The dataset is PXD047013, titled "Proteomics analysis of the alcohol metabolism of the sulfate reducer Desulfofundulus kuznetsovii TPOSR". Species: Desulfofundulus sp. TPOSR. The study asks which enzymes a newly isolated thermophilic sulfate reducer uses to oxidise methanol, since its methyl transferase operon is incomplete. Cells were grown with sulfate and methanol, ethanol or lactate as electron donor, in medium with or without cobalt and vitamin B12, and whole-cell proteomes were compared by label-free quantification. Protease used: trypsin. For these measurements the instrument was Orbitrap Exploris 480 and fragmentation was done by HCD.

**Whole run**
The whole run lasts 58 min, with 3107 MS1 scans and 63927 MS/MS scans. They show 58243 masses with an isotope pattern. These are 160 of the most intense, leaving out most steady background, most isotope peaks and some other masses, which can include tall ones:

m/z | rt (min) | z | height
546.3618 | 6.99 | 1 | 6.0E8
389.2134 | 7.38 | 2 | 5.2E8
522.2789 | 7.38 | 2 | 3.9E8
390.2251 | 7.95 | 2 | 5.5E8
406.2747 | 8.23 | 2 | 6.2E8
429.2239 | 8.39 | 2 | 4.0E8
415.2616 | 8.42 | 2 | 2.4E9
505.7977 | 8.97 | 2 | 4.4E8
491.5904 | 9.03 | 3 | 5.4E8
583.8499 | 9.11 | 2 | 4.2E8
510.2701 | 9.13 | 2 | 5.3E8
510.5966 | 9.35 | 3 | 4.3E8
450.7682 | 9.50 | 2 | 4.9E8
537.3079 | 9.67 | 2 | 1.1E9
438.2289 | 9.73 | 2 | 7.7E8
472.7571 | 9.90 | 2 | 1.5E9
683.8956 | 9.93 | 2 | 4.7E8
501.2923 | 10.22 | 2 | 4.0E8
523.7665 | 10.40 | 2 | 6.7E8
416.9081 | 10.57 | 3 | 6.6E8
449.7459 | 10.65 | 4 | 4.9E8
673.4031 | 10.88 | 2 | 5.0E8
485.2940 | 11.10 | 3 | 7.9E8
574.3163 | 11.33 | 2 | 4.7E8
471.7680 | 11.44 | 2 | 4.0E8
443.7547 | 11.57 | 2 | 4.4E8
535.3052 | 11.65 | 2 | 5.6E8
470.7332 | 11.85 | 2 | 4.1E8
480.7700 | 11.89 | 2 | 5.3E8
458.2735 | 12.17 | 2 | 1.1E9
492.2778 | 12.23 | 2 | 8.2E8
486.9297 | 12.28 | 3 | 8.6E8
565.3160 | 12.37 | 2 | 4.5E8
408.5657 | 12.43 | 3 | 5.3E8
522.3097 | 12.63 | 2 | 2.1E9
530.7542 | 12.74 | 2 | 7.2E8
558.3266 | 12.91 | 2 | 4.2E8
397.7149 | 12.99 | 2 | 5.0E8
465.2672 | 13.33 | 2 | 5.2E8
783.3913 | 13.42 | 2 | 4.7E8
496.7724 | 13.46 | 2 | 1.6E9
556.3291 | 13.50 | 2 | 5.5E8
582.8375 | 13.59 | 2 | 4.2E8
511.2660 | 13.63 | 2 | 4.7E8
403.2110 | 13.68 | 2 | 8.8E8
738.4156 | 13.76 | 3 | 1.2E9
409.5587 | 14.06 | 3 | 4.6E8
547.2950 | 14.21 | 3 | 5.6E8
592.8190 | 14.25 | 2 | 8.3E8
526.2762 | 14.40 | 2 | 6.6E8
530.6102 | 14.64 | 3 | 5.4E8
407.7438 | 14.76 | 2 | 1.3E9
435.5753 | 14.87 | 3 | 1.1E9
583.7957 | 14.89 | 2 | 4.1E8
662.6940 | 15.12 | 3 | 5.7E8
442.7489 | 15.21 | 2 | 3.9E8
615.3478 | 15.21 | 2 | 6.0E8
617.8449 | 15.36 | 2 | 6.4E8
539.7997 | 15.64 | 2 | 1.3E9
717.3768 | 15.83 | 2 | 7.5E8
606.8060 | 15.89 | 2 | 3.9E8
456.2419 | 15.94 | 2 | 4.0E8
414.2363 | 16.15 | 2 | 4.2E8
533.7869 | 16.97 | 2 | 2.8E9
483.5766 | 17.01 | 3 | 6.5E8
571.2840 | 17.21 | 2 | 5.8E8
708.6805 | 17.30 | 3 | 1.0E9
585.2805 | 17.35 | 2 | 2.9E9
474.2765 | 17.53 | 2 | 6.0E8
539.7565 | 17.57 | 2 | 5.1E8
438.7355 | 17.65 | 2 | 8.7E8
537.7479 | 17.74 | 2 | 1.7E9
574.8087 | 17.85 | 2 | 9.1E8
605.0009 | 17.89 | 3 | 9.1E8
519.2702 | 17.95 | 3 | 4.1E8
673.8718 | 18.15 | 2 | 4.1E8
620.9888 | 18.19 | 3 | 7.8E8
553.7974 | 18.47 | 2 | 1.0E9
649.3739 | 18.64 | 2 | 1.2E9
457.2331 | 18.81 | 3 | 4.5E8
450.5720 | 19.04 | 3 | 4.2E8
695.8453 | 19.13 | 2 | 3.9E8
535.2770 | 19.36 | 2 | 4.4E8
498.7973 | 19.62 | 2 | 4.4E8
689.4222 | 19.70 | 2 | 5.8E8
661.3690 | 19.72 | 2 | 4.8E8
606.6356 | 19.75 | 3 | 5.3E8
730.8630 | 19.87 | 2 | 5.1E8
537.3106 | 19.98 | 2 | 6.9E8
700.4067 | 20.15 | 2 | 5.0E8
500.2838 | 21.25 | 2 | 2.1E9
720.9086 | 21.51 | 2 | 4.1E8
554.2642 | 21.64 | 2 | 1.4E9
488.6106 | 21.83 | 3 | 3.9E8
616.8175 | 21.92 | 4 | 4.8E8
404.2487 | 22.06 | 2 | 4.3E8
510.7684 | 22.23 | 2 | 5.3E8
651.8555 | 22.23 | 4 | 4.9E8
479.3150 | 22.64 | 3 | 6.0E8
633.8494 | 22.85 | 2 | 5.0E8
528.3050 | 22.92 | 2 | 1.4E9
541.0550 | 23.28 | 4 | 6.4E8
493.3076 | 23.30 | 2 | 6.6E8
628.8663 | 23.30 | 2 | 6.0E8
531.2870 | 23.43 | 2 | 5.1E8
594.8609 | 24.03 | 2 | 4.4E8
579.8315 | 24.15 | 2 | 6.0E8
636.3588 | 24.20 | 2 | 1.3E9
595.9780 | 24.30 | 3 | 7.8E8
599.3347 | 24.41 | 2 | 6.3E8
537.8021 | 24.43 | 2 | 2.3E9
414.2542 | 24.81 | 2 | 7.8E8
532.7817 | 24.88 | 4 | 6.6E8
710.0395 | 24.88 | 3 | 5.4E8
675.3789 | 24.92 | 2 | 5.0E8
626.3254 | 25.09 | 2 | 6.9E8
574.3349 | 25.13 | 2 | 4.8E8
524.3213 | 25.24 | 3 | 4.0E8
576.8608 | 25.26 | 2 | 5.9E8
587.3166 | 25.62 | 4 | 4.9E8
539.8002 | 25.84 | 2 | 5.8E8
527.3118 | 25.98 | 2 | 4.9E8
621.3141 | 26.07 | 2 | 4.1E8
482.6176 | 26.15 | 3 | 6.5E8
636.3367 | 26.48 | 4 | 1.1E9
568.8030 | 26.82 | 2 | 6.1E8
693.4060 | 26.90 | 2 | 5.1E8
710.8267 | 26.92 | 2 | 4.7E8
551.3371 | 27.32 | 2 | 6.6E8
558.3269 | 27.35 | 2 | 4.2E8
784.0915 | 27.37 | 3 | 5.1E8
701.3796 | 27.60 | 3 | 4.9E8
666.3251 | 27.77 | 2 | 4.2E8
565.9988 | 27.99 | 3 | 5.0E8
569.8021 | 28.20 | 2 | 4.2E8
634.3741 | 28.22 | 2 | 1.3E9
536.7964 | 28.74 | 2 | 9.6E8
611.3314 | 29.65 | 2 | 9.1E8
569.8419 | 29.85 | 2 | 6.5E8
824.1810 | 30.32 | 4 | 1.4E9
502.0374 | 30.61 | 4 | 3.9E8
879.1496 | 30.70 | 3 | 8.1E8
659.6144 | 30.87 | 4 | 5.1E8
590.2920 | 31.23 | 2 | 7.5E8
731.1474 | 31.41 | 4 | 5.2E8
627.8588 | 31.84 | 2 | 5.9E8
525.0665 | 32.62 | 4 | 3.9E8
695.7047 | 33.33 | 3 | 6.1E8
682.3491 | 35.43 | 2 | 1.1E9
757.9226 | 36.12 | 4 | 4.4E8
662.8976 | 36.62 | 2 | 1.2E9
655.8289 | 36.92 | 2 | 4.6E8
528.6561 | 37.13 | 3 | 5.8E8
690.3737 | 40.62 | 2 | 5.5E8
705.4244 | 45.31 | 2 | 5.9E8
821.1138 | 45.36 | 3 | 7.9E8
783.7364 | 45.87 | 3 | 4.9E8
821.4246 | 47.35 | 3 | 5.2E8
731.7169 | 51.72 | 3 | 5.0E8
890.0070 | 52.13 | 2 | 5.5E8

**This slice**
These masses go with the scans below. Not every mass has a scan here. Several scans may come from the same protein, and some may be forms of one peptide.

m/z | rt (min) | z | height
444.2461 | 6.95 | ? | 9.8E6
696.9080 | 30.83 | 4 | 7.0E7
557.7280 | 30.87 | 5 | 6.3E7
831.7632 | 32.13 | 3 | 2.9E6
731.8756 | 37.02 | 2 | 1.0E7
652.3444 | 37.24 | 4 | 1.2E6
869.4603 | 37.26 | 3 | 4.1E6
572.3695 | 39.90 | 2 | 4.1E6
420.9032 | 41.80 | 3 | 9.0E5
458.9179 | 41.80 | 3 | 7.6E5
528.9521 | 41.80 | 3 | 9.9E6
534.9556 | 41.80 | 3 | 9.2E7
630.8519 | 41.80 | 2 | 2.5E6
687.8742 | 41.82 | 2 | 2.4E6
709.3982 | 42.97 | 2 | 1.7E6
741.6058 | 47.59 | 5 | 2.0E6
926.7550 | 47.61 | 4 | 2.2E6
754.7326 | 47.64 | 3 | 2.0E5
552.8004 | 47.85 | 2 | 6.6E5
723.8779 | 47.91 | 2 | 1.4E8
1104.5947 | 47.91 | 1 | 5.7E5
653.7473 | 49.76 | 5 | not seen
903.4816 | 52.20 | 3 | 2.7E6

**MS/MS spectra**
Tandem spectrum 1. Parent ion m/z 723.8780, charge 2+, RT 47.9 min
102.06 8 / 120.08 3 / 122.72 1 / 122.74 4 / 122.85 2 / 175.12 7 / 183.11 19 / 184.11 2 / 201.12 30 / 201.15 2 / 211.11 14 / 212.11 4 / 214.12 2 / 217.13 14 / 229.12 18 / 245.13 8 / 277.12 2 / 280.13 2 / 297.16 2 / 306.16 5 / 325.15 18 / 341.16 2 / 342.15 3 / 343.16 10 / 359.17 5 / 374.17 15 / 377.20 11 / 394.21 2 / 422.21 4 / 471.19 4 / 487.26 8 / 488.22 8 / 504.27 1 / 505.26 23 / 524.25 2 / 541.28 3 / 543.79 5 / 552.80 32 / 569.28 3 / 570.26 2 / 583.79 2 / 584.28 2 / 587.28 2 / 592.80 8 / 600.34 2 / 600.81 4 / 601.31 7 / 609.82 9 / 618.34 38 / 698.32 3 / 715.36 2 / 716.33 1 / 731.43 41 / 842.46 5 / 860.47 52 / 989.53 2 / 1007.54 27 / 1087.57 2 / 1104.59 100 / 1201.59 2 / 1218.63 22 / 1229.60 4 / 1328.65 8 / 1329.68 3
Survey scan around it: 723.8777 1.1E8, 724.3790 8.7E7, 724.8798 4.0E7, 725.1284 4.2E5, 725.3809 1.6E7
Peptide: EVNPFEIIQAMR
Reliability: secure, 99%
Protein: CoB--CoM heterodisulfide reductase subunit C (SAMN02745219_00974, A0A1M6DMA6, Desulfofundulus thermosubterraneus)
Peak annotations: 102.06 -> a1 | 120.08 -> immonium F | 175.12 -> y1 | 201.12 -> a2 | 211.11 -> b2-H2O | 212.11 -> internal NP | 214.12 -> internal VN | 217.13 -> internal PF-CO | 229.12 -> b2 | 245.13 -> internal PF | 277.12 -> internal FE | 306.16 -> y2 | 325.15 -> b3-H2O | 343.16 -> b3 | 359.17 -> internal NPF | 374.17 -> internal PFE | 377.20 -> y3 | 422.21 -> b4-H2O | 487.26 -> internal PFEI | 488.22 -> internal NPFE | 504.27 -> y8(2+) | 505.26 -> y4 | 543.79 -> y9-H2O(2+) | 552.80 -> y9(2+) | 569.28 -> b5-H2O | 570.26 -> b5-NH3 | 600.34 -> internal PFEII | 600.81 -> y10-H2O(2+) | 601.31 -> y5-NH3 | 609.82 -> y10(2+) | 618.34 -> y5 | 698.32 -> b6-H2O | 715.36 -> parent-NH3(2+) | 716.33 -> b6 | 731.43 -> y6 | 842.46 -> y7-H2O | 860.47 -> y7 | 989.53 -> y8-H2O | 1007.54 -> y8 | 1087.57 -> y9-NH3 | 1104.59 -> y9 | 1218.63 -> y10

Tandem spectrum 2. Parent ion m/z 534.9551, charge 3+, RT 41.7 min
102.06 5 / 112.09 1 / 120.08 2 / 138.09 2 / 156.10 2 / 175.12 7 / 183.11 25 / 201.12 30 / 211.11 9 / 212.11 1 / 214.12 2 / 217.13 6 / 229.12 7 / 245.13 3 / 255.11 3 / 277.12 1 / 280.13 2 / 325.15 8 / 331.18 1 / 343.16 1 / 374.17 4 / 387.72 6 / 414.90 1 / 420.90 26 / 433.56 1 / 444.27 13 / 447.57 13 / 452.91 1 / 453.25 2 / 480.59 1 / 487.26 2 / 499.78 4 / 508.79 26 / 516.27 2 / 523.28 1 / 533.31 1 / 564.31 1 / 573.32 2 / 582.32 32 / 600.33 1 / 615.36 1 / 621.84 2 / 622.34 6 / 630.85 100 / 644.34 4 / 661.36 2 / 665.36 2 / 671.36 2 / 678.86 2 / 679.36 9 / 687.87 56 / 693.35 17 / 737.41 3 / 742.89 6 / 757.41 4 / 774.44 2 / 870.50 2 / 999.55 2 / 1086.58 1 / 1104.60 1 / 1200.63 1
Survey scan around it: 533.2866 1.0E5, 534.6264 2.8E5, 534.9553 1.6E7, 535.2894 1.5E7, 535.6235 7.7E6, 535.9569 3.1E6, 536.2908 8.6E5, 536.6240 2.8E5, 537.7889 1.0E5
Relative to scan 1, the neutral mass is about 156.10 Da heavier. Recurring here: scan 1's b2, b3 and y1. Shifted by that mass, divided by the ion's charge: that scan's y3 to 533.31 (y4 here), y4 to 661.36 (y5 here), y5 to 774.44 (y6 here), y8(2+) to 582.32 (y9(2+) here), y9(2+) to 630.85 (y10(2+) here).
Peptide: EVNPFEIIQAMRR
Reliability: secure, 99%
Protein: CoB--CoM heterodisulfide reductase subunit C (SAMN02745219_00974, A0A1M6DMA6, Desulfofundulus thermosubterraneus)
Peak annotations: 102.06 -> a1 | 112.09 -> immonium R-NH3 | 120.08 -> immonium F | 175.12 -> y1 | 201.12 -> a2 | 211.11 -> b2-H2O | 214.12 -> internal VN | 217.13 -> internal PF-CO | 229.12 -> b2 | 245.13 -> internal PF | 277.12 -> internal FE | 325.15 -> b3-H2O | 331.18 -> y5(2+) | 343.16 -> b3 | 374.17 -> internal PFE | 387.72 -> y6(2+) | 420.90 -> y10(3+) | 444.27 -> y7(2+) | 487.26 -> internal PFEI | 499.78 -> y8-H2O(2+) | 508.79 -> y8(2+) | 516.27 -> y4-NH3 | 533.31 -> y4 | 573.32 -> y9-H2O(2+) | 582.32 -> y9(2+) | 621.84 -> y10-H2O(2+) | 622.34 -> y10-NH3(2+) | 630.85 -> y10(2+) | 644.34 -> y5-NH3 | 661.36 -> y5 | 678.86 -> y11-H2O(2+) | 679.36 -> y11-NH3(2+) | 687.87 -> y11(2+) | 737.41 -> y12(2+) | 757.41 -> y6-NH3 | 774.44 -> y6 | 870.50 -> y7-NH3 | 999.55 -> y8-NH3

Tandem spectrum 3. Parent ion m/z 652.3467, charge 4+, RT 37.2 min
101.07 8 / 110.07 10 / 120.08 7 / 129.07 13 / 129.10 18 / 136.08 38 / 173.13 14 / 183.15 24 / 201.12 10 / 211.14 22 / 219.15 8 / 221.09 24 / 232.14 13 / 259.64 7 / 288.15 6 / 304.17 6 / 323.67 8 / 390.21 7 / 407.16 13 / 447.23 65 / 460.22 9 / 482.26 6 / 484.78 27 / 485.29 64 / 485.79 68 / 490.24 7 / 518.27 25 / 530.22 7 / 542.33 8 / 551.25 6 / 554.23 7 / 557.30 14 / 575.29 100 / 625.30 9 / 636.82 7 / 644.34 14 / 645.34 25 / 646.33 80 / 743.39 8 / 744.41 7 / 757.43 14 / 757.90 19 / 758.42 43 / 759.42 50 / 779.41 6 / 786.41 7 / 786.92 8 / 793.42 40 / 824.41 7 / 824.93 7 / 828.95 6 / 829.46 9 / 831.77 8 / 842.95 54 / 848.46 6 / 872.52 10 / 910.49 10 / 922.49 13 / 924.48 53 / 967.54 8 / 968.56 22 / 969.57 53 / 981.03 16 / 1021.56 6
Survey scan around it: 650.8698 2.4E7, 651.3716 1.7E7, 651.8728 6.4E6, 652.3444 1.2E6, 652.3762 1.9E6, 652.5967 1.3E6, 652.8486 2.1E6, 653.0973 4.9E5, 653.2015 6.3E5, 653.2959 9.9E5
Peptide: LSIEGLKSLYDTGHAVYLAGAGNTR
Reliability: probable, 90%
Protein: CoB--CoM heterodisulfide reductase subunit C (SAMN02745219_00974, A0A1M6DMA6, Desulfofundulus thermosubterraneus)
Peak annotations: 101.07 -> internal AG-CO | 110.07 -> immonium H | 129.07 -> internal AG | 136.08 -> immonium Y | 173.13 -> a2 | 201.12 -> b2 | 259.64 -> y5(2+) | 288.15 -> y6(2+) | 323.67 -> y7(2+) | 390.21 -> y3 | 447.23 -> y4 | 482.26 -> b5-H2O | 518.27 -> y5 | 575.29 -> y6 | 646.33 -> y7 | 757.90 -> b14(2+) | 759.42 -> y8 | 793.42 -> b15(2+) | 831.77 -> y24(3+) | 842.95 -> b16(2+) | 922.49 -> y9 | 924.48 -> b17(2+) | 981.03 -> b18(2+) | 1021.56 -> y10

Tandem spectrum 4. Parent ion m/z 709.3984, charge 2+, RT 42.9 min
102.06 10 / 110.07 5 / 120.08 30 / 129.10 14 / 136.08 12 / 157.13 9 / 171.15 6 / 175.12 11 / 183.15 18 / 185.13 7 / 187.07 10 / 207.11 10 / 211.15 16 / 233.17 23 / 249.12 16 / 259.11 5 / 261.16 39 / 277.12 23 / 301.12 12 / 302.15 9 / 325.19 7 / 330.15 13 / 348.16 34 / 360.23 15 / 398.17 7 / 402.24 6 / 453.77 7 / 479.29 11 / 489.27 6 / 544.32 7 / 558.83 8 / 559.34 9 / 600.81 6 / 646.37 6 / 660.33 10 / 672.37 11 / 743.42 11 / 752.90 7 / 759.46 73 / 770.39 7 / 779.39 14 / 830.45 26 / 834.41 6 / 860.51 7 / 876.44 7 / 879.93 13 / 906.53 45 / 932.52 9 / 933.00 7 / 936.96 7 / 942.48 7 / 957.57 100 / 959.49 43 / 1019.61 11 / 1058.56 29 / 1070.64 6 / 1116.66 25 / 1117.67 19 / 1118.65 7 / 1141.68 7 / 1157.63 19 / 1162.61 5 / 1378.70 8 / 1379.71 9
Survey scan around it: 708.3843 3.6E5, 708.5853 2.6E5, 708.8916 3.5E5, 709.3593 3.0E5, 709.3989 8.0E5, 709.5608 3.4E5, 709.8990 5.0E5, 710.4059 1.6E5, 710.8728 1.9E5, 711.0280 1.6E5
Peptide: EFALPTLSIEGLK
Reliability: probable, 90%
Protein: CoB--CoM heterodisulfide reductase subunit C (SAMN02745219_00974, A0A1M6DMA6, Desulfofundulus thermosubterraneus)
Peak annotations: 102.06 -> a1 | 120.08 -> immonium F | 129.10 -> y1-H2O | 249.12 -> a2 | 259.11 -> b2-H2O | 277.12 -> b2 | 330.15 -> b3-H2O | 348.16 -> b3 | 479.29 -> y9(2+) | 559.34 -> y5 | 646.37 -> y6 | 759.46 -> y7 | 860.51 -> y8 | 957.57 -> y9 | 1070.64 -> y10 | 1141.68 -> y11

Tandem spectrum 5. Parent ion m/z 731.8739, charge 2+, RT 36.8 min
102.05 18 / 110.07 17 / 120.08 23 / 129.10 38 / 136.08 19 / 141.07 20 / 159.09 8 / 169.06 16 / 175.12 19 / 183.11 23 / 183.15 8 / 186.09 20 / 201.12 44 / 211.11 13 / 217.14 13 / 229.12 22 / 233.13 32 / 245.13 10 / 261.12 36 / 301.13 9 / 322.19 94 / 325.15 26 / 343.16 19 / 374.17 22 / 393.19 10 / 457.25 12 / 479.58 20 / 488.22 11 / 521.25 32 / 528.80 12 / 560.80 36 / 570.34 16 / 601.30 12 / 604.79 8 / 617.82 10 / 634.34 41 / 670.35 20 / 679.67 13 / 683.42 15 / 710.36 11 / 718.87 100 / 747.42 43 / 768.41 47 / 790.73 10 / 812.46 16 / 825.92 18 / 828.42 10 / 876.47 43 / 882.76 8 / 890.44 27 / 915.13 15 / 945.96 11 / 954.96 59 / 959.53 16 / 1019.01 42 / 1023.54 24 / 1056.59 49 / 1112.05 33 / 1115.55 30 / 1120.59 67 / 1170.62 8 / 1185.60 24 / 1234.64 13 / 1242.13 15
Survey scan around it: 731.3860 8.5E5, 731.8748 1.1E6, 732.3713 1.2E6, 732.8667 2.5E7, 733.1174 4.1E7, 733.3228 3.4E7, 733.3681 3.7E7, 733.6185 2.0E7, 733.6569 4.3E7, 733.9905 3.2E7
Against scan 1, this peptide measures about 15.99 Da heavier. Shared peaks include that scan's b2, b3 and y1. Moved by the same mass: that scan's y3 to 393.19, y4 to 521.25, y5 to 634.34, y6 to 747.42, y7 to 876.47.
Peptide: EVNPFEIIQAM(ox)R
Reliability: secure, 99%
Protein: CoB--CoM heterodisulfide reductase subunit C (SAMN02745219_00974, A0A1M6DMA6, Desulfofundulus thermosubterraneus)
Peak annotations: 102.05 -> a1 | 120.08 -> immonium F | 175.12 -> y1 | 201.12 -> a2 | 211.11 -> b2-H2O | 229.12 -> b2 | 325.15 -> b3-H2O | 343.16 -> b3 | 374.17 -> internal PFE | 393.19 -> y3 | 457.25 -> y4-CH4SO | 488.22 -> internal NPFE | 521.25 -> y4 | 528.80 -> y9-CH4SO(2+) | 560.80 -> y9(2+) | 570.34 -> y5-CH4SO | 617.82 -> y10(2+) | 634.34 -> y5 | 683.42 -> y6-CH4SO | 747.42 -> y6 | 812.46 -> y7-CH4SO | 876.47 -> y7 | 959.53 -> y8-CH4SO | 1023.54 -> y8 | 1056.59 -> y9-CH4SO | 1120.59 -> y9 | 1170.62 -> y10-CH4SO | 1234.64 -> y10

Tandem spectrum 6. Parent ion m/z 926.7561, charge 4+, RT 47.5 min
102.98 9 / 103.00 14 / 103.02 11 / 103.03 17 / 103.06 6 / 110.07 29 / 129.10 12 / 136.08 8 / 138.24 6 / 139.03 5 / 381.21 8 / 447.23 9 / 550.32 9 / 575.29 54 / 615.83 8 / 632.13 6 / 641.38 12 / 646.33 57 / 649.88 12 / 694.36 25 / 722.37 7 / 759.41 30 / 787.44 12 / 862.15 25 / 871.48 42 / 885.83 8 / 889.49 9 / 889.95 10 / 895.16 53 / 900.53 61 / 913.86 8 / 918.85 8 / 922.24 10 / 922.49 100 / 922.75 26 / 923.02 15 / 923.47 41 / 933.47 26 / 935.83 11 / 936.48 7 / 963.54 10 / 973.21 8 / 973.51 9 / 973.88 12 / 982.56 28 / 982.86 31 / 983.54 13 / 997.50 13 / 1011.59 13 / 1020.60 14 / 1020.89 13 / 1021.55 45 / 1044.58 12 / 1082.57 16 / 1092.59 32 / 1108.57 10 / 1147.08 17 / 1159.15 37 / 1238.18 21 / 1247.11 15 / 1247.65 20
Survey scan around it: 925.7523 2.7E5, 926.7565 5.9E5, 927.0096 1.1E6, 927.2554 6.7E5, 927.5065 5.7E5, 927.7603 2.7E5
Against scan 3, the neutral mass is about 1097.64 Da heavier. Recurring here: scan 3's y4, y6, y7, y8, y9 and y10.
Peptide: VAIREFALPTLSIEGLKSLYDTGHAVYLAGAGNTR
Reliability: secure, 99%
Protein: CoB--CoM heterodisulfide reductase subunit C (SAMN02745219_00974, A0A1M6DMA6, Desulfofundulus thermosubterraneus)
Peak annotations: 110.07 -> immonium H | 136.08 -> immonium Y | 447.23 -> y4 | 575.29 -> y6 | 641.38 -> b12-NH3(2+) | 646.33 -> y7 | 649.88 -> b12(2+) | 694.36 -> y14(2+) | 759.41 -> y8 | 787.44 -> b7 | 871.48 -> b24(3+) | 889.95 -> y17(2+) | 895.16 -> b25(3+) | 900.53 -> b8 | 922.24 -> parent-H2O(4+) | 922.49 -> y9 | 933.47 -> y18(2+) | 997.50 -> y19(2+) | 1011.59 -> b19-NH3(2+) | 1021.55 -> y10 | 1082.57 -> y21(2+) | 1092.59 -> y11 | 1147.08 -> y22(2+) | 1159.15 -> b21(2+) | 1238.18 -> b23(2+)

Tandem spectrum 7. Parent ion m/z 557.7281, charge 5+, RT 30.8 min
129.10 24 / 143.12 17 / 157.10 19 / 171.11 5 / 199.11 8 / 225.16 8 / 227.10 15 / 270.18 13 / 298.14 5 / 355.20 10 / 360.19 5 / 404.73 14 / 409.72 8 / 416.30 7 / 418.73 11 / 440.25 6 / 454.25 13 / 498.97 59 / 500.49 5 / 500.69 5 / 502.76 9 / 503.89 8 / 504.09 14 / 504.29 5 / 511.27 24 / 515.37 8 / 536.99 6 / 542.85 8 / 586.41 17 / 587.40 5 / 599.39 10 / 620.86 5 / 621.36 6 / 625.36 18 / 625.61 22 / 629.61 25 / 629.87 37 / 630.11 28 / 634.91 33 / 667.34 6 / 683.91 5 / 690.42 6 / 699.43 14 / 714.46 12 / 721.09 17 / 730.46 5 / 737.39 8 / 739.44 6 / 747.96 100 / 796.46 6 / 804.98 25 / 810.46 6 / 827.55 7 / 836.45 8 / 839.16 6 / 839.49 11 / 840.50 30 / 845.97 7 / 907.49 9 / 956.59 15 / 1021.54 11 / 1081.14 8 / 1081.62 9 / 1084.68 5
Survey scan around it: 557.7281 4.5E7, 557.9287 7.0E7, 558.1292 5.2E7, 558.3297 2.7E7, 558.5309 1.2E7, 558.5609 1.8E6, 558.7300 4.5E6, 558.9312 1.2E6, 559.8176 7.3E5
Peptide: none found

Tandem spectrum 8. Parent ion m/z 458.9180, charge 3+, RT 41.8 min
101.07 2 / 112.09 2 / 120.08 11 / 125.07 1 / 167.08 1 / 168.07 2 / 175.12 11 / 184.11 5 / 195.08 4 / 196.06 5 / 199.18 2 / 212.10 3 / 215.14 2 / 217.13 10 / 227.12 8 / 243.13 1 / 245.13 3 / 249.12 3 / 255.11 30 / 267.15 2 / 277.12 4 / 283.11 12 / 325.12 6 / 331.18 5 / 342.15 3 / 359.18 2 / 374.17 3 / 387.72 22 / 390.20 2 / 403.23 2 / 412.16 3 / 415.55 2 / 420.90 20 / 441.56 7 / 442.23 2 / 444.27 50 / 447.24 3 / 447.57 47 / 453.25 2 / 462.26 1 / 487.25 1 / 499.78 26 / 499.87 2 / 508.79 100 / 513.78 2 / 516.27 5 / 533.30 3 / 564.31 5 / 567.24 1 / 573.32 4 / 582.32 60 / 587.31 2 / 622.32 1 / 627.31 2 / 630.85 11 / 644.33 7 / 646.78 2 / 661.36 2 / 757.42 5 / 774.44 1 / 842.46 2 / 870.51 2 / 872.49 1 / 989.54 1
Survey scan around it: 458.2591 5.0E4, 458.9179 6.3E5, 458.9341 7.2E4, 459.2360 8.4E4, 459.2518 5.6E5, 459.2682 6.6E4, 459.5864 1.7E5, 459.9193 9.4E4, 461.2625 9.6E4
Compared with scan 2, the neutral mass is about 228.11 Da lighter. The two peak together, so the shorter may have broken off the longer in the ion source. Recurring here: scan 2's y5(2+), y6, y6(2+), y7(2+), y8(2+), y9(2+), y10(2+) and y10(3+).
Peptide: NPFEIIQAMRR
Reliability: secure, 99%
Protein: CoB--CoM heterodisulfide reductase subunit C (SAMN02745219_00974, A0A1M6DMA6, Desulfofundulus thermosubterraneus)
Peak annotations: 101.07 -> immonium Q | 112.09 -> immonium R-NH3 | 120.08 -> immonium F | 175.12 -> y1 | 184.11 -> a2 | 195.08 -> b2-NH3 | 212.10 -> b2 | 215.14 -> internal EI-CO | 217.13 -> internal PF-CO | 243.13 -> internal EI | 245.13 -> internal PF | 249.12 -> internal FE-CO | 267.15 -> y4(2+) | 277.12 -> internal FE | 331.18 -> y5(2+) | 342.15 -> b3-NH3 | 359.18 -> b3 | 374.17 -> internal PFE | 387.72 -> y6(2+) | 390.20 -> internal FEI | 420.90 -> y10(3+) | 444.27 -> y7(2+) | 453.25 -> parent-NH3(3+) | 462.26 -> y3 | 487.25 -> internal QAMR | 499.78 -> y8-H2O(2+) | 508.79 -> y8(2+) | 516.27 -> y4-NH3 | 533.30 -> y4 | 573.32 -> y9-H2O(2+) | 582.32 -> y9(2+) | 630.85 -> y10(2+) | 644.33 -> y5-NH3 | 661.36 -> y5 | 757.42 -> y6-NH3 | 774.44 -> y6 | 870.51 -> y7-NH3

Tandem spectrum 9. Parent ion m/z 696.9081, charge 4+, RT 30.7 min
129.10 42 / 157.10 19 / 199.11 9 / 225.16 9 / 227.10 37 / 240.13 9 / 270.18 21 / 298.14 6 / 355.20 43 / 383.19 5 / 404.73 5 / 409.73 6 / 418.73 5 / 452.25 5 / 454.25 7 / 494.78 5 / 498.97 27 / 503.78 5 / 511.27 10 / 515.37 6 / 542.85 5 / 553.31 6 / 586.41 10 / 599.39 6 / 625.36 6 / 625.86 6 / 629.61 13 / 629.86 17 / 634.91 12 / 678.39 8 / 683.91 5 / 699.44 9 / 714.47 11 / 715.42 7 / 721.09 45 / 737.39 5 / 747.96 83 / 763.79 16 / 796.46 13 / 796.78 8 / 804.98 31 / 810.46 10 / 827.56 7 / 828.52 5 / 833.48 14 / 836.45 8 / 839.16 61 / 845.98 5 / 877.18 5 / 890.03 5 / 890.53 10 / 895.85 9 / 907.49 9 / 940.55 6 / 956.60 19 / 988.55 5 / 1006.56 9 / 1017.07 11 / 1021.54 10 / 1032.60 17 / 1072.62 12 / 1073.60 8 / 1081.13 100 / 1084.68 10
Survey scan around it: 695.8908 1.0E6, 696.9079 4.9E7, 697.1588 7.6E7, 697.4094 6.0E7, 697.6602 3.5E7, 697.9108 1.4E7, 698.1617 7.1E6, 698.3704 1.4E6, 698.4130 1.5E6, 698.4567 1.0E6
Peptide: unidentified

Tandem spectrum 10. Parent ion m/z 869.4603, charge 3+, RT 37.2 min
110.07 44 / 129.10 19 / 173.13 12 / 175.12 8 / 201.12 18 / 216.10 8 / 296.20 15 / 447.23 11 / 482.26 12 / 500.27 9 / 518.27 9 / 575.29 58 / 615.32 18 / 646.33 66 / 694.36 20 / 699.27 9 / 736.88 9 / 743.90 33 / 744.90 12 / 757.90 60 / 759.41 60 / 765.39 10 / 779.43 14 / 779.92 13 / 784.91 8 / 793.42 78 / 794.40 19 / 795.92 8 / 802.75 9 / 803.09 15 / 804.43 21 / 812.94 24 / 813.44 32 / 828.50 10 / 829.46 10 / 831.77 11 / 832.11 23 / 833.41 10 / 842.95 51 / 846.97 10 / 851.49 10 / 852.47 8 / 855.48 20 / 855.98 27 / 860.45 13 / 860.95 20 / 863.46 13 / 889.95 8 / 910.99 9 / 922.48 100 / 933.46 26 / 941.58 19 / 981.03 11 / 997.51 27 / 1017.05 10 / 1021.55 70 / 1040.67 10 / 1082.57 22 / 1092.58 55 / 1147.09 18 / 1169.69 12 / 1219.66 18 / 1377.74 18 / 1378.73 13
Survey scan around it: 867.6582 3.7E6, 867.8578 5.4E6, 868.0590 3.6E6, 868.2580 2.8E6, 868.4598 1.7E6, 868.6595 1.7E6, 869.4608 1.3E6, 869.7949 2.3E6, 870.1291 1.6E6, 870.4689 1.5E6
The same neutral mass as scan 3, in a different charge state and at about the same time. Recurring here: scan 3's y4, y5, y6, y7, y8, y9, y10 and y24(3+).
Peptide: LSIEGLKSLYDTGHAVYLAGAGNTR
Reliability: secure, 99%
Protein: CoB--CoM heterodisulfide reductase subunit C (SAMN02745219_00974, A0A1M6DMA6, Desulfofundulus thermosubterraneus)
Peak annotations: 110.07 -> immonium H | 173.13 -> a2 | 175.12 -> y1 | 201.12 -> b2 | 216.10 -> internal NT | 296.20 -> b3-H2O | 447.23 -> y4 | 482.26 -> b5-H2O | 500.27 -> b5 | 518.27 -> y5 | 575.29 -> y6 | 615.32 -> y12(2+) | 646.33 -> y7 | 694.36 -> y14(2+) | 757.90 -> b14(2+) | 759.41 -> y8 | 784.91 -> b15-NH3(2+) | 793.42 -> b15(2+) | 802.75 -> y23(3+) | 803.09 -> y23(3+) 13C | 828.50 -> b8 | 831.77 -> y24(3+) | 832.11 -> y24(3+) 13C | 833.41 -> y16(2+) | 842.95 -> b16(2+) | 863.46 -> parent-H2O(3+) | 889.95 -> y17(2+) | 922.48 -> y9 | 933.46 -> y18(2+) | 941.58 -> b9 | 981.03 -> b18(2+) | 997.51 -> y19(2+) | 1021.55 -> y10 | 1082.57 -> y21(2+) | 1092.58 -> y11 | 1147.09 -> y22(2+) | 1219.66 -> b11 | 1377.74 -> b13

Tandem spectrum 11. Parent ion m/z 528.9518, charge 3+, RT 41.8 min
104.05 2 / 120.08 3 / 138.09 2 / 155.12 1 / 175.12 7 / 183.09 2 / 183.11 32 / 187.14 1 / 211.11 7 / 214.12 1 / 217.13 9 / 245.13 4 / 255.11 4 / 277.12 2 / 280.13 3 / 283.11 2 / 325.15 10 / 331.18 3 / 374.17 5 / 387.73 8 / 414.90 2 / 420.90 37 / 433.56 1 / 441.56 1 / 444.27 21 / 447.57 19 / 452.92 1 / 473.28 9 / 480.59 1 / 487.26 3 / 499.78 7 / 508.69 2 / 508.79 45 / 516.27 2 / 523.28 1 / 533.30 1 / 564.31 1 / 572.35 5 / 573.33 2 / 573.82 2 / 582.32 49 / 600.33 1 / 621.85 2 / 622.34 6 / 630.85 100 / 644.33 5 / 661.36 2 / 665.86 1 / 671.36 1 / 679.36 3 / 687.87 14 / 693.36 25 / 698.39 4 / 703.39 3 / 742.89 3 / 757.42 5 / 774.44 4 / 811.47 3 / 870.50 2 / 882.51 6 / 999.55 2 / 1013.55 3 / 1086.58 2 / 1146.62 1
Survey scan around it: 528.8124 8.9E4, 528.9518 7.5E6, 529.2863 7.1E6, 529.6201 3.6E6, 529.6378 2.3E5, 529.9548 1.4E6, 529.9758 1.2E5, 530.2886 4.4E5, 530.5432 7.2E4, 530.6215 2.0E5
Compared with scan 2, this peptide measures about 18.01 Da lighter. Shared peaks include that scan's y6, y6(2+), y7(2+), y8(2+), y9(2+), y10(2+), y10(3+) and y11(2+). Moved by the same mass: scan 2's b2 to 211.11, b3 to 325.15.
Peptide: (pyro)-EVNPFEIIQAMRR
Reliability: favoured, 75%
Protein: CoB--CoM heterodisulfide reductase subunit C (SAMN02745219_00974, A0A1M6DMA6, Desulfofundulus thermosubterraneus), if the peptide is right
Peak annotations: 104.05 -> immonium M | 120.08 -> immonium F | 175.12 -> y1 | 183.11 -> a2 | 211.11 -> b2 | 214.12 -> internal VN | 217.13 -> internal PF-CO | 245.13 -> internal PF | 277.12 -> internal FE | 325.15 -> b3 | 331.18 -> y5(2+) | 374.17 -> internal PFE | 387.73 -> y6(2+) | 420.90 -> y10(3+) | 444.27 -> y7(2+) | 487.26 -> internal PFEI | 499.78 -> y8-H2O(2+) | 508.79 -> y8(2+) | 516.27 -> y4-NH3 | 523.28 -> parent-NH3(3+) | 533.30 -> y4 | 573.82 -> y9-NH3(2+) | 582.32 -> y9(2+) | 621.85 -> y10-H2O(2+) | 622.34 -> y10-NH3(2+) | 630.85 -> y10(2+) | 644.33 -> y5-NH3 | 661.36 -> y5 | 679.36 -> y11-NH3(2+) | 687.87 -> y11(2+) | 757.42 -> y6-NH3 | 774.44 -> y6 | 870.50 -> y7-NH3 | 999.55 -> y8-NH3 | 1146.62 -> y9-NH3

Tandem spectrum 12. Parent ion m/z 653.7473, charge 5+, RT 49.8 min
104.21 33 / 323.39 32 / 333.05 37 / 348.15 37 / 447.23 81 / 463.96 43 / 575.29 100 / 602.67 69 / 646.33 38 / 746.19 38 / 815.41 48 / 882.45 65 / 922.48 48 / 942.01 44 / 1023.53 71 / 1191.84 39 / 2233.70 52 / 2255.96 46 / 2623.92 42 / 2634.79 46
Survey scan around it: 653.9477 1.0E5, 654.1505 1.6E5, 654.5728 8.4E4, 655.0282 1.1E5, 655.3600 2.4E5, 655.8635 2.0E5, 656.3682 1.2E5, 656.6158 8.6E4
Relative to scan 6, this peptide measures about 439.30 Da lighter. Recurring here: that scan's y4, y6, y7 and y9. Moved by the same mass: scan 6's b7 to 348.15 (b3 here).
Peptide: EFALPTLSIEGLKSLYDTGHAVYLAGAGNTR
Reliability: uncertain, 60%
Protein: CoB--CoM heterodisulfide reductase subunit C (SAMN02745219_00974, A0A1M6DMA6, Desulfofundulus thermosubterraneus), if the peptide is right
Peak annotations: 348.15 -> b3 | 447.23 -> y4 | 575.29 -> y6 | 646.33 -> y7 | 922.48 -> y9

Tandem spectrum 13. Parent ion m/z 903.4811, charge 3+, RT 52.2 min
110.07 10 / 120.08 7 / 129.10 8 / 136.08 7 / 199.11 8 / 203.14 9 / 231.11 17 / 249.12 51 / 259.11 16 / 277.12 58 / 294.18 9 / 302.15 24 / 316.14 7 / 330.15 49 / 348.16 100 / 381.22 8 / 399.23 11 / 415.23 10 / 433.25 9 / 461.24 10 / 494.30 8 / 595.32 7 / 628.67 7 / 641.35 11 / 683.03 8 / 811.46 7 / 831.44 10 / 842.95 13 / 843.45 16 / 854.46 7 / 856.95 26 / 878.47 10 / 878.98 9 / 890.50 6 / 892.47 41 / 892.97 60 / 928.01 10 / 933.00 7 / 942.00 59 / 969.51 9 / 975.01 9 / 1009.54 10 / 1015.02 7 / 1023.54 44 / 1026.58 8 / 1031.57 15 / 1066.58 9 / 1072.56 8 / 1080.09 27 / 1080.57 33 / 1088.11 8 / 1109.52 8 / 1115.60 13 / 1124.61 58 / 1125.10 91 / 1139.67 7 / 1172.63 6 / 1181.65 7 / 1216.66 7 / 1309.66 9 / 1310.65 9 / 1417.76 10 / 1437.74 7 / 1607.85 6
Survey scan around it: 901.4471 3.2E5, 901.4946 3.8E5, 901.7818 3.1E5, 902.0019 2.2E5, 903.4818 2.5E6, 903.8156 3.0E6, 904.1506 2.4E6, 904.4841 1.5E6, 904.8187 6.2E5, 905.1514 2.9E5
Compared with scan 4, the neutral mass is about 1290.64 Da heavier. The peaks in common include scan 4's b2 and b3. Shifted by that mass, divided by the ion's charge: scan 4's y9(2+) to 1124.61 (y21(2+) here).
Peptide: EFALPTLSIEGLKSLYDTGHAVYLA
Reliability: probable, 90%
Protein: CoB--CoM heterodisulfide reductase subunit C (SAMN02745219_00974, A0A1M6DMA6, Desulfofundulus thermosubterraneus)
Peak annotations: 110.07 -> immonium H | 120.08 -> immonium F | 136.08 -> immonium Y | 203.14 -> y2 | 249.12 -> a2 | 259.11 -> b2-H2O | 277.12 -> b2 | 330.15 -> b3-H2O | 348.16 -> b3 | 399.23 -> internal PTLS | 433.25 -> a4 | 461.24 -> b4 | 641.35 -> internal PTLSIE | 831.44 -> y8 | 1009.54 -> b19-H2O(2+) | 1115.60 -> y21-H2O(2+) | 1124.61 -> y21(2+) | 1125.10 -> y21(2+) 13C | 1172.63 -> y22-NH3(2+) | 1216.66 -> y23(2+) | 1309.66 -> y12 | 1310.65 -> y12 13C | 1437.74 -> y13 | 1607.85 -> y15

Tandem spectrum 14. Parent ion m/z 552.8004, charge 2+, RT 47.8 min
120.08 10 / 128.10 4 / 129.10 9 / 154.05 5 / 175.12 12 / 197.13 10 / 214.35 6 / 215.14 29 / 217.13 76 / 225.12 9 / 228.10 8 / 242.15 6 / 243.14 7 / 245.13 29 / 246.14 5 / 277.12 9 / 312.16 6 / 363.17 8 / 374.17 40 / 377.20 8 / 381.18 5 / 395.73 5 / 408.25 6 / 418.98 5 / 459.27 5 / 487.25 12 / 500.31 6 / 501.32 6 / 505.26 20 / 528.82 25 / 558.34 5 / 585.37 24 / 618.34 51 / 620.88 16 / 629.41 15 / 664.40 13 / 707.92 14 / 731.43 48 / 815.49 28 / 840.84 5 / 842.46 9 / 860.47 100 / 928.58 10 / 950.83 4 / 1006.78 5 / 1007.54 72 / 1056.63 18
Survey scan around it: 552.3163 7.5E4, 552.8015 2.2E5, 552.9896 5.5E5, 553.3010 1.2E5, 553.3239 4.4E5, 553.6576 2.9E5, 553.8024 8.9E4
Compared with scan 1, the neutral mass is about 342.16 Da lighter. Shared peaks include scan 1's y1, y3, y4, y5, y6, y7 and y8. Shifted by that mass: scan 1's b6 to 374.17 (b3 here).
Peptide: PFEIIQAMR
Reliability: secure, 99%
Protein: CoB--CoM heterodisulfide reductase subunit C (SAMN02745219_00974, A0A1M6DMA6, Desulfofundulus thermosubterraneus)
Peak annotations: 120.08 -> immonium F | 175.12 -> y1 | 217.13 -> a2 | 242.15 -> internal IQ | 245.13 -> b2 | 277.12 -> internal FE | 374.17 -> b3 | 377.20 -> y3 | 487.25 -> b4 | 505.26 -> y4 | 618.34 -> y5 | 731.43 -> y6 | 842.46 -> y7-H2O | 860.47 -> y7 | 1007.54 -> y8

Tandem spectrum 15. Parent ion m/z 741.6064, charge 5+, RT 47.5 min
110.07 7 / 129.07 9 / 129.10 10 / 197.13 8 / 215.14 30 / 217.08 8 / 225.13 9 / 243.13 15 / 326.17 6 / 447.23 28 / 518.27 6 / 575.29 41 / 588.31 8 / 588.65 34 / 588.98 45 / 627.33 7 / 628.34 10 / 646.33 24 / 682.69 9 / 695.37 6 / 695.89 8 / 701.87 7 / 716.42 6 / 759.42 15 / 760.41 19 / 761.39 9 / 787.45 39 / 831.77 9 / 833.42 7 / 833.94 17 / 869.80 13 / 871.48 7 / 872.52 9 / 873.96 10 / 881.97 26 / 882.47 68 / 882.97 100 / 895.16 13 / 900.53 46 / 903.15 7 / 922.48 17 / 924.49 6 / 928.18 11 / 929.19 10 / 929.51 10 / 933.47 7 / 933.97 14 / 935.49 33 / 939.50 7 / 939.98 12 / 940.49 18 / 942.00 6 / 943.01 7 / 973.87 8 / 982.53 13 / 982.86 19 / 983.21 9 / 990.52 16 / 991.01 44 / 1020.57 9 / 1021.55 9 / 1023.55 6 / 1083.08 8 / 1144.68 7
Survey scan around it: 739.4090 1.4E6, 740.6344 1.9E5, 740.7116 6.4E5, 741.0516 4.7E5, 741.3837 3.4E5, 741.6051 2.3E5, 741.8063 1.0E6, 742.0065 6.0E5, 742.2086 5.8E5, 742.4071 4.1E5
The same neutral mass as scan 6, at another charge and at about the same time. Shared peaks include scan 6's b25(3+), y4, y6, y7, y8, y9, y10 and y18(2+).
Peptide: VAIREFALPTLSIEGLKSLYDTGHAVYLAGAGNTR
Reliability: probable, 90%
Protein: CoB--CoM heterodisulfide reductase subunit C (SAMN02745219_00974, A0A1M6DMA6, Desulfofundulus thermosubterraneus)
Peak annotations: 110.07 -> immonium H | 447.23 -> y4 | 518.27 -> y5 | 575.29 -> y6 | 646.33 -> y7 | 716.42 -> b6 | 759.42 -> y8 | 787.45 -> b7 | 831.77 -> y24(3+) | 833.42 -> y16(2+) | 871.48 -> b24(3+) | 895.16 -> b25(3+) | 900.53 -> b8 | 903.15 -> y26(3+) | 922.48 -> y9 | 928.18 -> b26(3+) | 933.47 -> y18(2+) | 933.97 -> y18(2+) 13C | 935.49 -> y27(3+) | 982.53 -> b27(3+) | 1021.55 -> y10

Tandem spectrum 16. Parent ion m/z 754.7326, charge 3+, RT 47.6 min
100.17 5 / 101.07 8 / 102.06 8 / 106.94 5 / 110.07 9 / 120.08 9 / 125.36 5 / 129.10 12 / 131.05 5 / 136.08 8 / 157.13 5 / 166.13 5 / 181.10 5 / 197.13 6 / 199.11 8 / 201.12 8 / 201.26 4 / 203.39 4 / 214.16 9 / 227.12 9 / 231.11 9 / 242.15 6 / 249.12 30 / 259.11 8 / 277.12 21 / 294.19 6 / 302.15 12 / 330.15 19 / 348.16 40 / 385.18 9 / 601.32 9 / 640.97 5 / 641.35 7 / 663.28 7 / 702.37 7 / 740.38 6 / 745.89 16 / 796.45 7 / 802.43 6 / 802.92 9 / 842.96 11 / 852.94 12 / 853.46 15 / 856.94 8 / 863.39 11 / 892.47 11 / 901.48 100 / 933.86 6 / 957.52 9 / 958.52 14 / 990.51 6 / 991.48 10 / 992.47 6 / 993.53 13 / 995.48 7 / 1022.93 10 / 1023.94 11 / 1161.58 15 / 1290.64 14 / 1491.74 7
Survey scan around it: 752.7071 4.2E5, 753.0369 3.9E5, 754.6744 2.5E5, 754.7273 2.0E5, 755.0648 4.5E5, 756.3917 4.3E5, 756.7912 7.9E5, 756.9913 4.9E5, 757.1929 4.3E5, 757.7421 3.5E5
Compared with scan 13, the neutral mass is about 446.25 Da lighter. Shared peaks include that scan's b2 and b3. Shifted by that mass, divided by the ion's charge: that scan's y12 to 863.39 (y8 here), y13 to 991.48 (y9 here), y15 to 1161.58 (y11 here), y21(2+) to 901.48 (y17(2+) here), y23(2+) to 993.53 (y19(2+) here).
Peptide: EFALPTLSIEGLKSLYDTGHA
Reliability: secure, 99%
Protein: CoB--CoM heterodisulfide reductase subunit C (SAMN02745219_00974, A0A1M6DMA6, Desulfofundulus thermosubterraneus)
Peak annotations: 102.06 -> a1 | 110.07 -> immonium H | 120.08 -> immonium F | 136.08 -> immonium Y | 181.10 -> internal PT-H2O | 199.11 -> internal PT | 201.12 -> internal LS | 227.12 -> y2 | 249.12 -> a2 | 259.11 -> b2-H2O | 277.12 -> b2 | 330.15 -> b3-H2O | 348.16 -> b3 | 385.18 -> y4 | 641.35 -> internal PTLSIE | 663.28 -> y6 | 702.37 -> y13(2+) | 745.89 -> y14(2+) | 802.43 -> y15(2+) | 852.94 -> y16(2+) | 863.39 -> y8 | 892.47 -> y17-H2O(2+) | 901.48 -> y17(2+) | 991.48 -> y9 | 993.53 -> y19(2+) | 1161.58 -> y11 | 1290.64 -> y12

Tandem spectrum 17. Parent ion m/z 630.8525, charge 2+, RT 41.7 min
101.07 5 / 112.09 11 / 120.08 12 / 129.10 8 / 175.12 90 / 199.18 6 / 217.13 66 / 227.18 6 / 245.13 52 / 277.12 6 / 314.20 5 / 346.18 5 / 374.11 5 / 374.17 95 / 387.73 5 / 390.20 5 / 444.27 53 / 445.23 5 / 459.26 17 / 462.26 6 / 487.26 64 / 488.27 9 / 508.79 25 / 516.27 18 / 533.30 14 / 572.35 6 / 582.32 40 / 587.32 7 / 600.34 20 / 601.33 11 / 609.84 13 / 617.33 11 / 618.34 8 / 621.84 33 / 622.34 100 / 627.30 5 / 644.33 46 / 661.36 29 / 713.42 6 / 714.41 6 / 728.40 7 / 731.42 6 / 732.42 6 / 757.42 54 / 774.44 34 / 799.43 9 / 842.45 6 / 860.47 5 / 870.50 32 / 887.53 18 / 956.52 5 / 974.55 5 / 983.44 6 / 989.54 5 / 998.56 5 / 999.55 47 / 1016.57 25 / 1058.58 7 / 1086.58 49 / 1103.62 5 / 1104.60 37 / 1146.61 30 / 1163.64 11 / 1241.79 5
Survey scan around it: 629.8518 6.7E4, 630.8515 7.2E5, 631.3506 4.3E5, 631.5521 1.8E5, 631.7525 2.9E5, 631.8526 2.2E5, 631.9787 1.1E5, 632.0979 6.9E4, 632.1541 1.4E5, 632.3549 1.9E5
Relative to scan 8, the neutral mass is about 114.04 Da lighter. The two peak together, so the shorter may have broken off the longer in the ion source. Shared peaks include that scan's y3, y4, y5, y6, y6(2+), y7(2+), y8(2+) and y9(2+). Moved by the same mass: that scan's b3 to 245.13 (b2 here).
Peptide: PFEIIQAMRR
Reliability: secure, 99%
Protein: CoB--CoM heterodisulfide reductase subunit C (SAMN02745219_00974, A0A1M6DMA6, Desulfofundulus thermosubterraneus)
Peak annotations: 101.07 -> immonium Q | 112.09 -> immonium R-NH3 | 120.08 -> immonium F | 175.12 -> y1 | 199.18 -> internal II-CO | 217.13 -> a2 | 227.18 -> internal II | 245.13 -> b2 | 277.12 -> internal FE | 314.20 -> y2-NH3 | 346.18 -> a3 | 374.17 -> b3 | 387.73 -> y6(2+) | 390.20 -> internal FEI | 444.27 -> y7(2+) | 445.23 -> y3-NH3 | 459.26 -> a4 | 462.26 -> y3 | 487.26 -> b4 | 508.79 -> y8(2+) | 516.27 -> y4-NH3 | 533.30 -> y4 | 572.35 -> a5 | 582.32 -> y9(2+) | 600.34 -> b5 | 621.84 -> parent-H2O(2+) | 622.34 -> parent-NH3(2+) | 644.33 -> y5-NH3 | 661.36 -> y5 | 728.40 -> b6 | 757.42 -> y6-NH3 | 774.44 -> y6 | 799.43 -> b7 | 870.50 -> y7-NH3 | 887.53 -> y7 | 998.56 -> y8-H2O | 999.55 -> y8-NH3 | 1016.57 -> y8 | 1058.58 -> a9 | 1086.58 -> b9 | 1146.61 -> y9-NH3 | 1163.64 -> y9

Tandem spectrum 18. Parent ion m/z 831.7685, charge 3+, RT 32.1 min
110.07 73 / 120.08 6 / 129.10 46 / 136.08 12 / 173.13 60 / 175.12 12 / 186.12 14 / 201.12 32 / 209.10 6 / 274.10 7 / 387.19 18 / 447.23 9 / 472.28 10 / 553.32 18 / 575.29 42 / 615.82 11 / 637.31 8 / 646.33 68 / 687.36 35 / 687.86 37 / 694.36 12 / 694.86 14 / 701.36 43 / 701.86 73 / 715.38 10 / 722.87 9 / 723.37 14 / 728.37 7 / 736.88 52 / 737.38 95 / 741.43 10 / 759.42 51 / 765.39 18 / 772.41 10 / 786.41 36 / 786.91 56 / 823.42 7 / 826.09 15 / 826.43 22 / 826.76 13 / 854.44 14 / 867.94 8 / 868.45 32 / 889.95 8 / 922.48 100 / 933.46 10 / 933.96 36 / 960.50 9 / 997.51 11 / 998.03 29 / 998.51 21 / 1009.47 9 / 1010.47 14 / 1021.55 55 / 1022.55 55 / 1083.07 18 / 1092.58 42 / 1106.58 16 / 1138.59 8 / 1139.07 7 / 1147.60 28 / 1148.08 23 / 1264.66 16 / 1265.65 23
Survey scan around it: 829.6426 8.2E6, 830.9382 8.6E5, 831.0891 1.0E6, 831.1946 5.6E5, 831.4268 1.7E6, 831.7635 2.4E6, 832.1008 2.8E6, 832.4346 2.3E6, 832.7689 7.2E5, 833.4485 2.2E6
Against scan 3, the neutral mass is about 113.07 Da lighter. Shared peaks include scan 3's y4, y6, y7, y8, y9 and y10. Moved by the same mass, divided by the ion's charge: scan 3's b14(2+) to 701.36 (b13(2+) here), b15(2+) to 736.88 (b14(2+) here), b16(2+) to 786.41 (b15(2+) here), b17(2+) to 867.94 (b16(2+) here).
Peptide: SIEGLKSLYDTGHAVYLAGAGNTR
Reliability: secure, 99%
Protein: CoB--CoM heterodisulfide reductase subunit C (SAMN02745219_00974, A0A1M6DMA6, Desulfofundulus thermosubterraneus)
Peak annotations: 110.07 -> immonium H | 136.08 -> immonium Y | 173.13 -> a2 | 175.12 -> y1 | 201.12 -> b2 | 209.10 -> internal HA | 274.10 -> internal DTG | 387.19 -> b4 | 447.23 -> y4 | 575.29 -> y6 | 646.33 -> y7 | 694.36 -> y14(2+) | 694.86 -> y14(2+) 13C | 701.36 -> b13(2+) | 701.86 -> b13(2+) 13C | 728.37 -> b14-NH3(2+) | 736.88 -> b14(2+) | 759.42 -> y8 | 786.41 -> b15(2+) | 786.91 -> b15(2+) 13C | 826.09 -> parent-NH3(3+) | 867.94 -> b16(2+) | 889.95 -> y17(2+) | 922.48 -> y9 | 933.46 -> y18(2+) | 997.51 -> y19(2+) | 1021.55 -> y10 | 1022.55 -> y10 13C | 1092.58 -> y11 | 1106.58 -> b10 | 1138.59 -> y22-NH3(2+) | 1264.66 -> b12

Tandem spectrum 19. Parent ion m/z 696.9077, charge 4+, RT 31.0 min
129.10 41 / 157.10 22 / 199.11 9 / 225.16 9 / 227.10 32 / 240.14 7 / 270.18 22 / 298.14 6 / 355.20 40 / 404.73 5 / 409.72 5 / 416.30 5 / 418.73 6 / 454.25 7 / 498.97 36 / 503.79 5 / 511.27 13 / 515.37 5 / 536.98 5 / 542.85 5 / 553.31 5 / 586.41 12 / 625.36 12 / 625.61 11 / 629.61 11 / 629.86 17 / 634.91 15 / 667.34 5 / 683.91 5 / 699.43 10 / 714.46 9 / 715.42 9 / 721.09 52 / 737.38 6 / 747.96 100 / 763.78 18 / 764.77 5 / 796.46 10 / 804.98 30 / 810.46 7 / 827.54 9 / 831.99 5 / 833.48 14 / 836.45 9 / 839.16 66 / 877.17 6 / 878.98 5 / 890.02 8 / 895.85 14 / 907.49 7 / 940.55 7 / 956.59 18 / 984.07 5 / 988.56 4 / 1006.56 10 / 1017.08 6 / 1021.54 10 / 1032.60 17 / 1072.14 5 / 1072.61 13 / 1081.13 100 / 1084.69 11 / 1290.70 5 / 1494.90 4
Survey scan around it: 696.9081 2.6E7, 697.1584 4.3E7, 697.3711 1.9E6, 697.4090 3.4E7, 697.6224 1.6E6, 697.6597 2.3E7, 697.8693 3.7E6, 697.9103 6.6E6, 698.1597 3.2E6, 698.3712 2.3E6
Peptide: no peptide assigned

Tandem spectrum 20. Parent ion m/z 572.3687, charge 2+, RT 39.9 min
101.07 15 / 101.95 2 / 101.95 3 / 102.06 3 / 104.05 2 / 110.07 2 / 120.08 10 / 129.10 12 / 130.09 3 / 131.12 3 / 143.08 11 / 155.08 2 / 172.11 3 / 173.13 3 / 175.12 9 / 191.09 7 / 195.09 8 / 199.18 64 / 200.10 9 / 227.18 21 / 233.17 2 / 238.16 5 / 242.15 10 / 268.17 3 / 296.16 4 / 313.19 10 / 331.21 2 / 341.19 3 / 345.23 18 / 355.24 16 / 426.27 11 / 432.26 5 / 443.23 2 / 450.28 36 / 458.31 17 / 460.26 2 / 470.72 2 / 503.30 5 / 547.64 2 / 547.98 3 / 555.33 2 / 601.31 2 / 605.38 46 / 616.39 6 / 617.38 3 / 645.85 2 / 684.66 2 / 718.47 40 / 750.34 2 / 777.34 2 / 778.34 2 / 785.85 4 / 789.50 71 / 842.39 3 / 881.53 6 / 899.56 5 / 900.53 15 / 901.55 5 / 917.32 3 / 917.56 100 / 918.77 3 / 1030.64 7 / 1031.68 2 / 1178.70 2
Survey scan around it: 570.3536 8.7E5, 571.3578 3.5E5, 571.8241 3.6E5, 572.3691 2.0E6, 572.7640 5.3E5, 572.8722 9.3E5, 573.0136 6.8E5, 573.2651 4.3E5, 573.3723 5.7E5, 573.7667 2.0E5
Peptide: IIQAIFLGLR
Reliability: secure, 99%
Protein: CoB--CoM heterodisulfide reductase subunit C (SAMN02745219_00974, A0A1M6DMA6, Desulfofundulus thermosubterraneus)
Peak annotations: 101.07 -> immonium Q | 120.08 -> immonium F | 172.11 -> internal QA-CO | 175.12 -> y1 | 199.18 -> a2 | 200.10 -> internal QA | 227.18 -> b2 | 242.15 -> internal IQ | 313.19 -> internal IQA | 345.23 -> y3 | 355.24 -> b3 | 426.27 -> b4 | 458.31 -> y4 | 605.38 -> y5 | 718.47 -> y6 | 789.50 -> y7 | 900.53 -> y8-NH3 | 917.56 -> y8 | 1030.64 -> y9

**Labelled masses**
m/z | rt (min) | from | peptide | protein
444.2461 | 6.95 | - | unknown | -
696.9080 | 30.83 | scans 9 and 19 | unknown | -
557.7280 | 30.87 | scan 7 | unknown | -
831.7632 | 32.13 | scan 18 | SIEGLKSLYDTGHAVYLAGAGNTR | CoB--CoM heterodisulfide reductase subunit C (A0A1M6DMA6)
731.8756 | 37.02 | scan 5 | EVNPFEIIQAM(ox)R | CoB--CoM heterodisulfide reductase subunit C (A0A1M6DMA6)
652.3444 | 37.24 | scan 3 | LSIEGLKSLYDTGHAVYLAGAGNTR | CoB--CoM heterodisulfide reductase subunit C (A0A1M6DMA6)
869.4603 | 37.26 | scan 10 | LSIEGLKSLYDTGHAVYLAGAGNTR | CoB--CoM heterodisulfide reductase subunit C (A0A1M6DMA6)
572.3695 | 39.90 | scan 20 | IIQAIFLGLR | CoB--CoM heterodisulfide reductase subunit C (A0A1M6DMA6)
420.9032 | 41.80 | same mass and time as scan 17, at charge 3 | PFEIIQAMRR | CoB--CoM heterodisulfide reductase subunit C (A0A1M6DMA6)
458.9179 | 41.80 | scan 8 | NPFEIIQAMRR | CoB--CoM heterodisulfide reductase subunit C (A0A1M6DMA6)
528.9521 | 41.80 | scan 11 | (pyro)-EVNPFEIIQAMRR (uncertain) | CoB--CoM heterodisulfide reductase subunit C (A0A1M6DMA6), if the peptide is right
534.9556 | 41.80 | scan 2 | EVNPFEIIQAMRR | CoB--CoM heterodisulfide reductase subunit C (A0A1M6DMA6)
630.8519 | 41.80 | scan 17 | PFEIIQAMRR | CoB--CoM heterodisulfide reductase subunit C (A0A1M6DMA6)
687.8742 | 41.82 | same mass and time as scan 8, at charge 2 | NPFEIIQAMRR | CoB--CoM heterodisulfide reductase subunit C (A0A1M6DMA6)
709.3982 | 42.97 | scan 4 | EFALPTLSIEGLK | CoB--CoM heterodisulfide reductase subunit C (A0A1M6DMA6)
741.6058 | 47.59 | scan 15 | VAIREFALPTLSIEGLKSLYDTGHAVYLAGAGNTR | CoB--CoM heterodisulfide reductase subunit C (A0A1M6DMA6)
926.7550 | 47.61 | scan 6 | VAIREFALPTLSIEGLKSLYDTGHAVYLAGAGNTR | CoB--CoM heterodisulfide reductase subunit C (A0A1M6DMA6)
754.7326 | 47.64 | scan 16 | EFALPTLSIEGLKSLYDTGHA | CoB--CoM heterodisulfide reductase subunit C (A0A1M6DMA6)
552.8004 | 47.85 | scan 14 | PFEIIQAMR | CoB--CoM heterodisulfide reductase subunit C (A0A1M6DMA6)
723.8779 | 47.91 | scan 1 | EVNPFEIIQAMR | CoB--CoM heterodisulfide reductase subunit C (A0A1M6DMA6)
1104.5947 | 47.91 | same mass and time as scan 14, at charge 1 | PFEIIQAMR | CoB--CoM heterodisulfide reductase subunit C (A0A1M6DMA6)
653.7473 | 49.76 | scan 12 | EFALPTLSIEGLKSLYDTGHAVYLAGAGNTR (uncertain) | CoB--CoM heterodisulfide reductase subunit C (A0A1M6DMA6), if the peptide is right
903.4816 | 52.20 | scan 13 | EFALPTLSIEGLKSLYDTGHAVYLA | CoB--CoM heterodisulfide reductase subunit C (A0A1M6DMA6)

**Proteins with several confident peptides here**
- Scans 1, 2, 3, 4, 5, 6, 8, 10, 13, 14, 15, 16, 17, 18 and 20: 12 peptides of CoB--CoM heterodisulfide reductase subunit C (SAMN02745219_00974, A0A1M6DMA6, Desulfofundulus thermosubterraneus). These scans cover residues 59-68 and 93-140 of its 184 residues. Scans 11 and 12 may belong here too.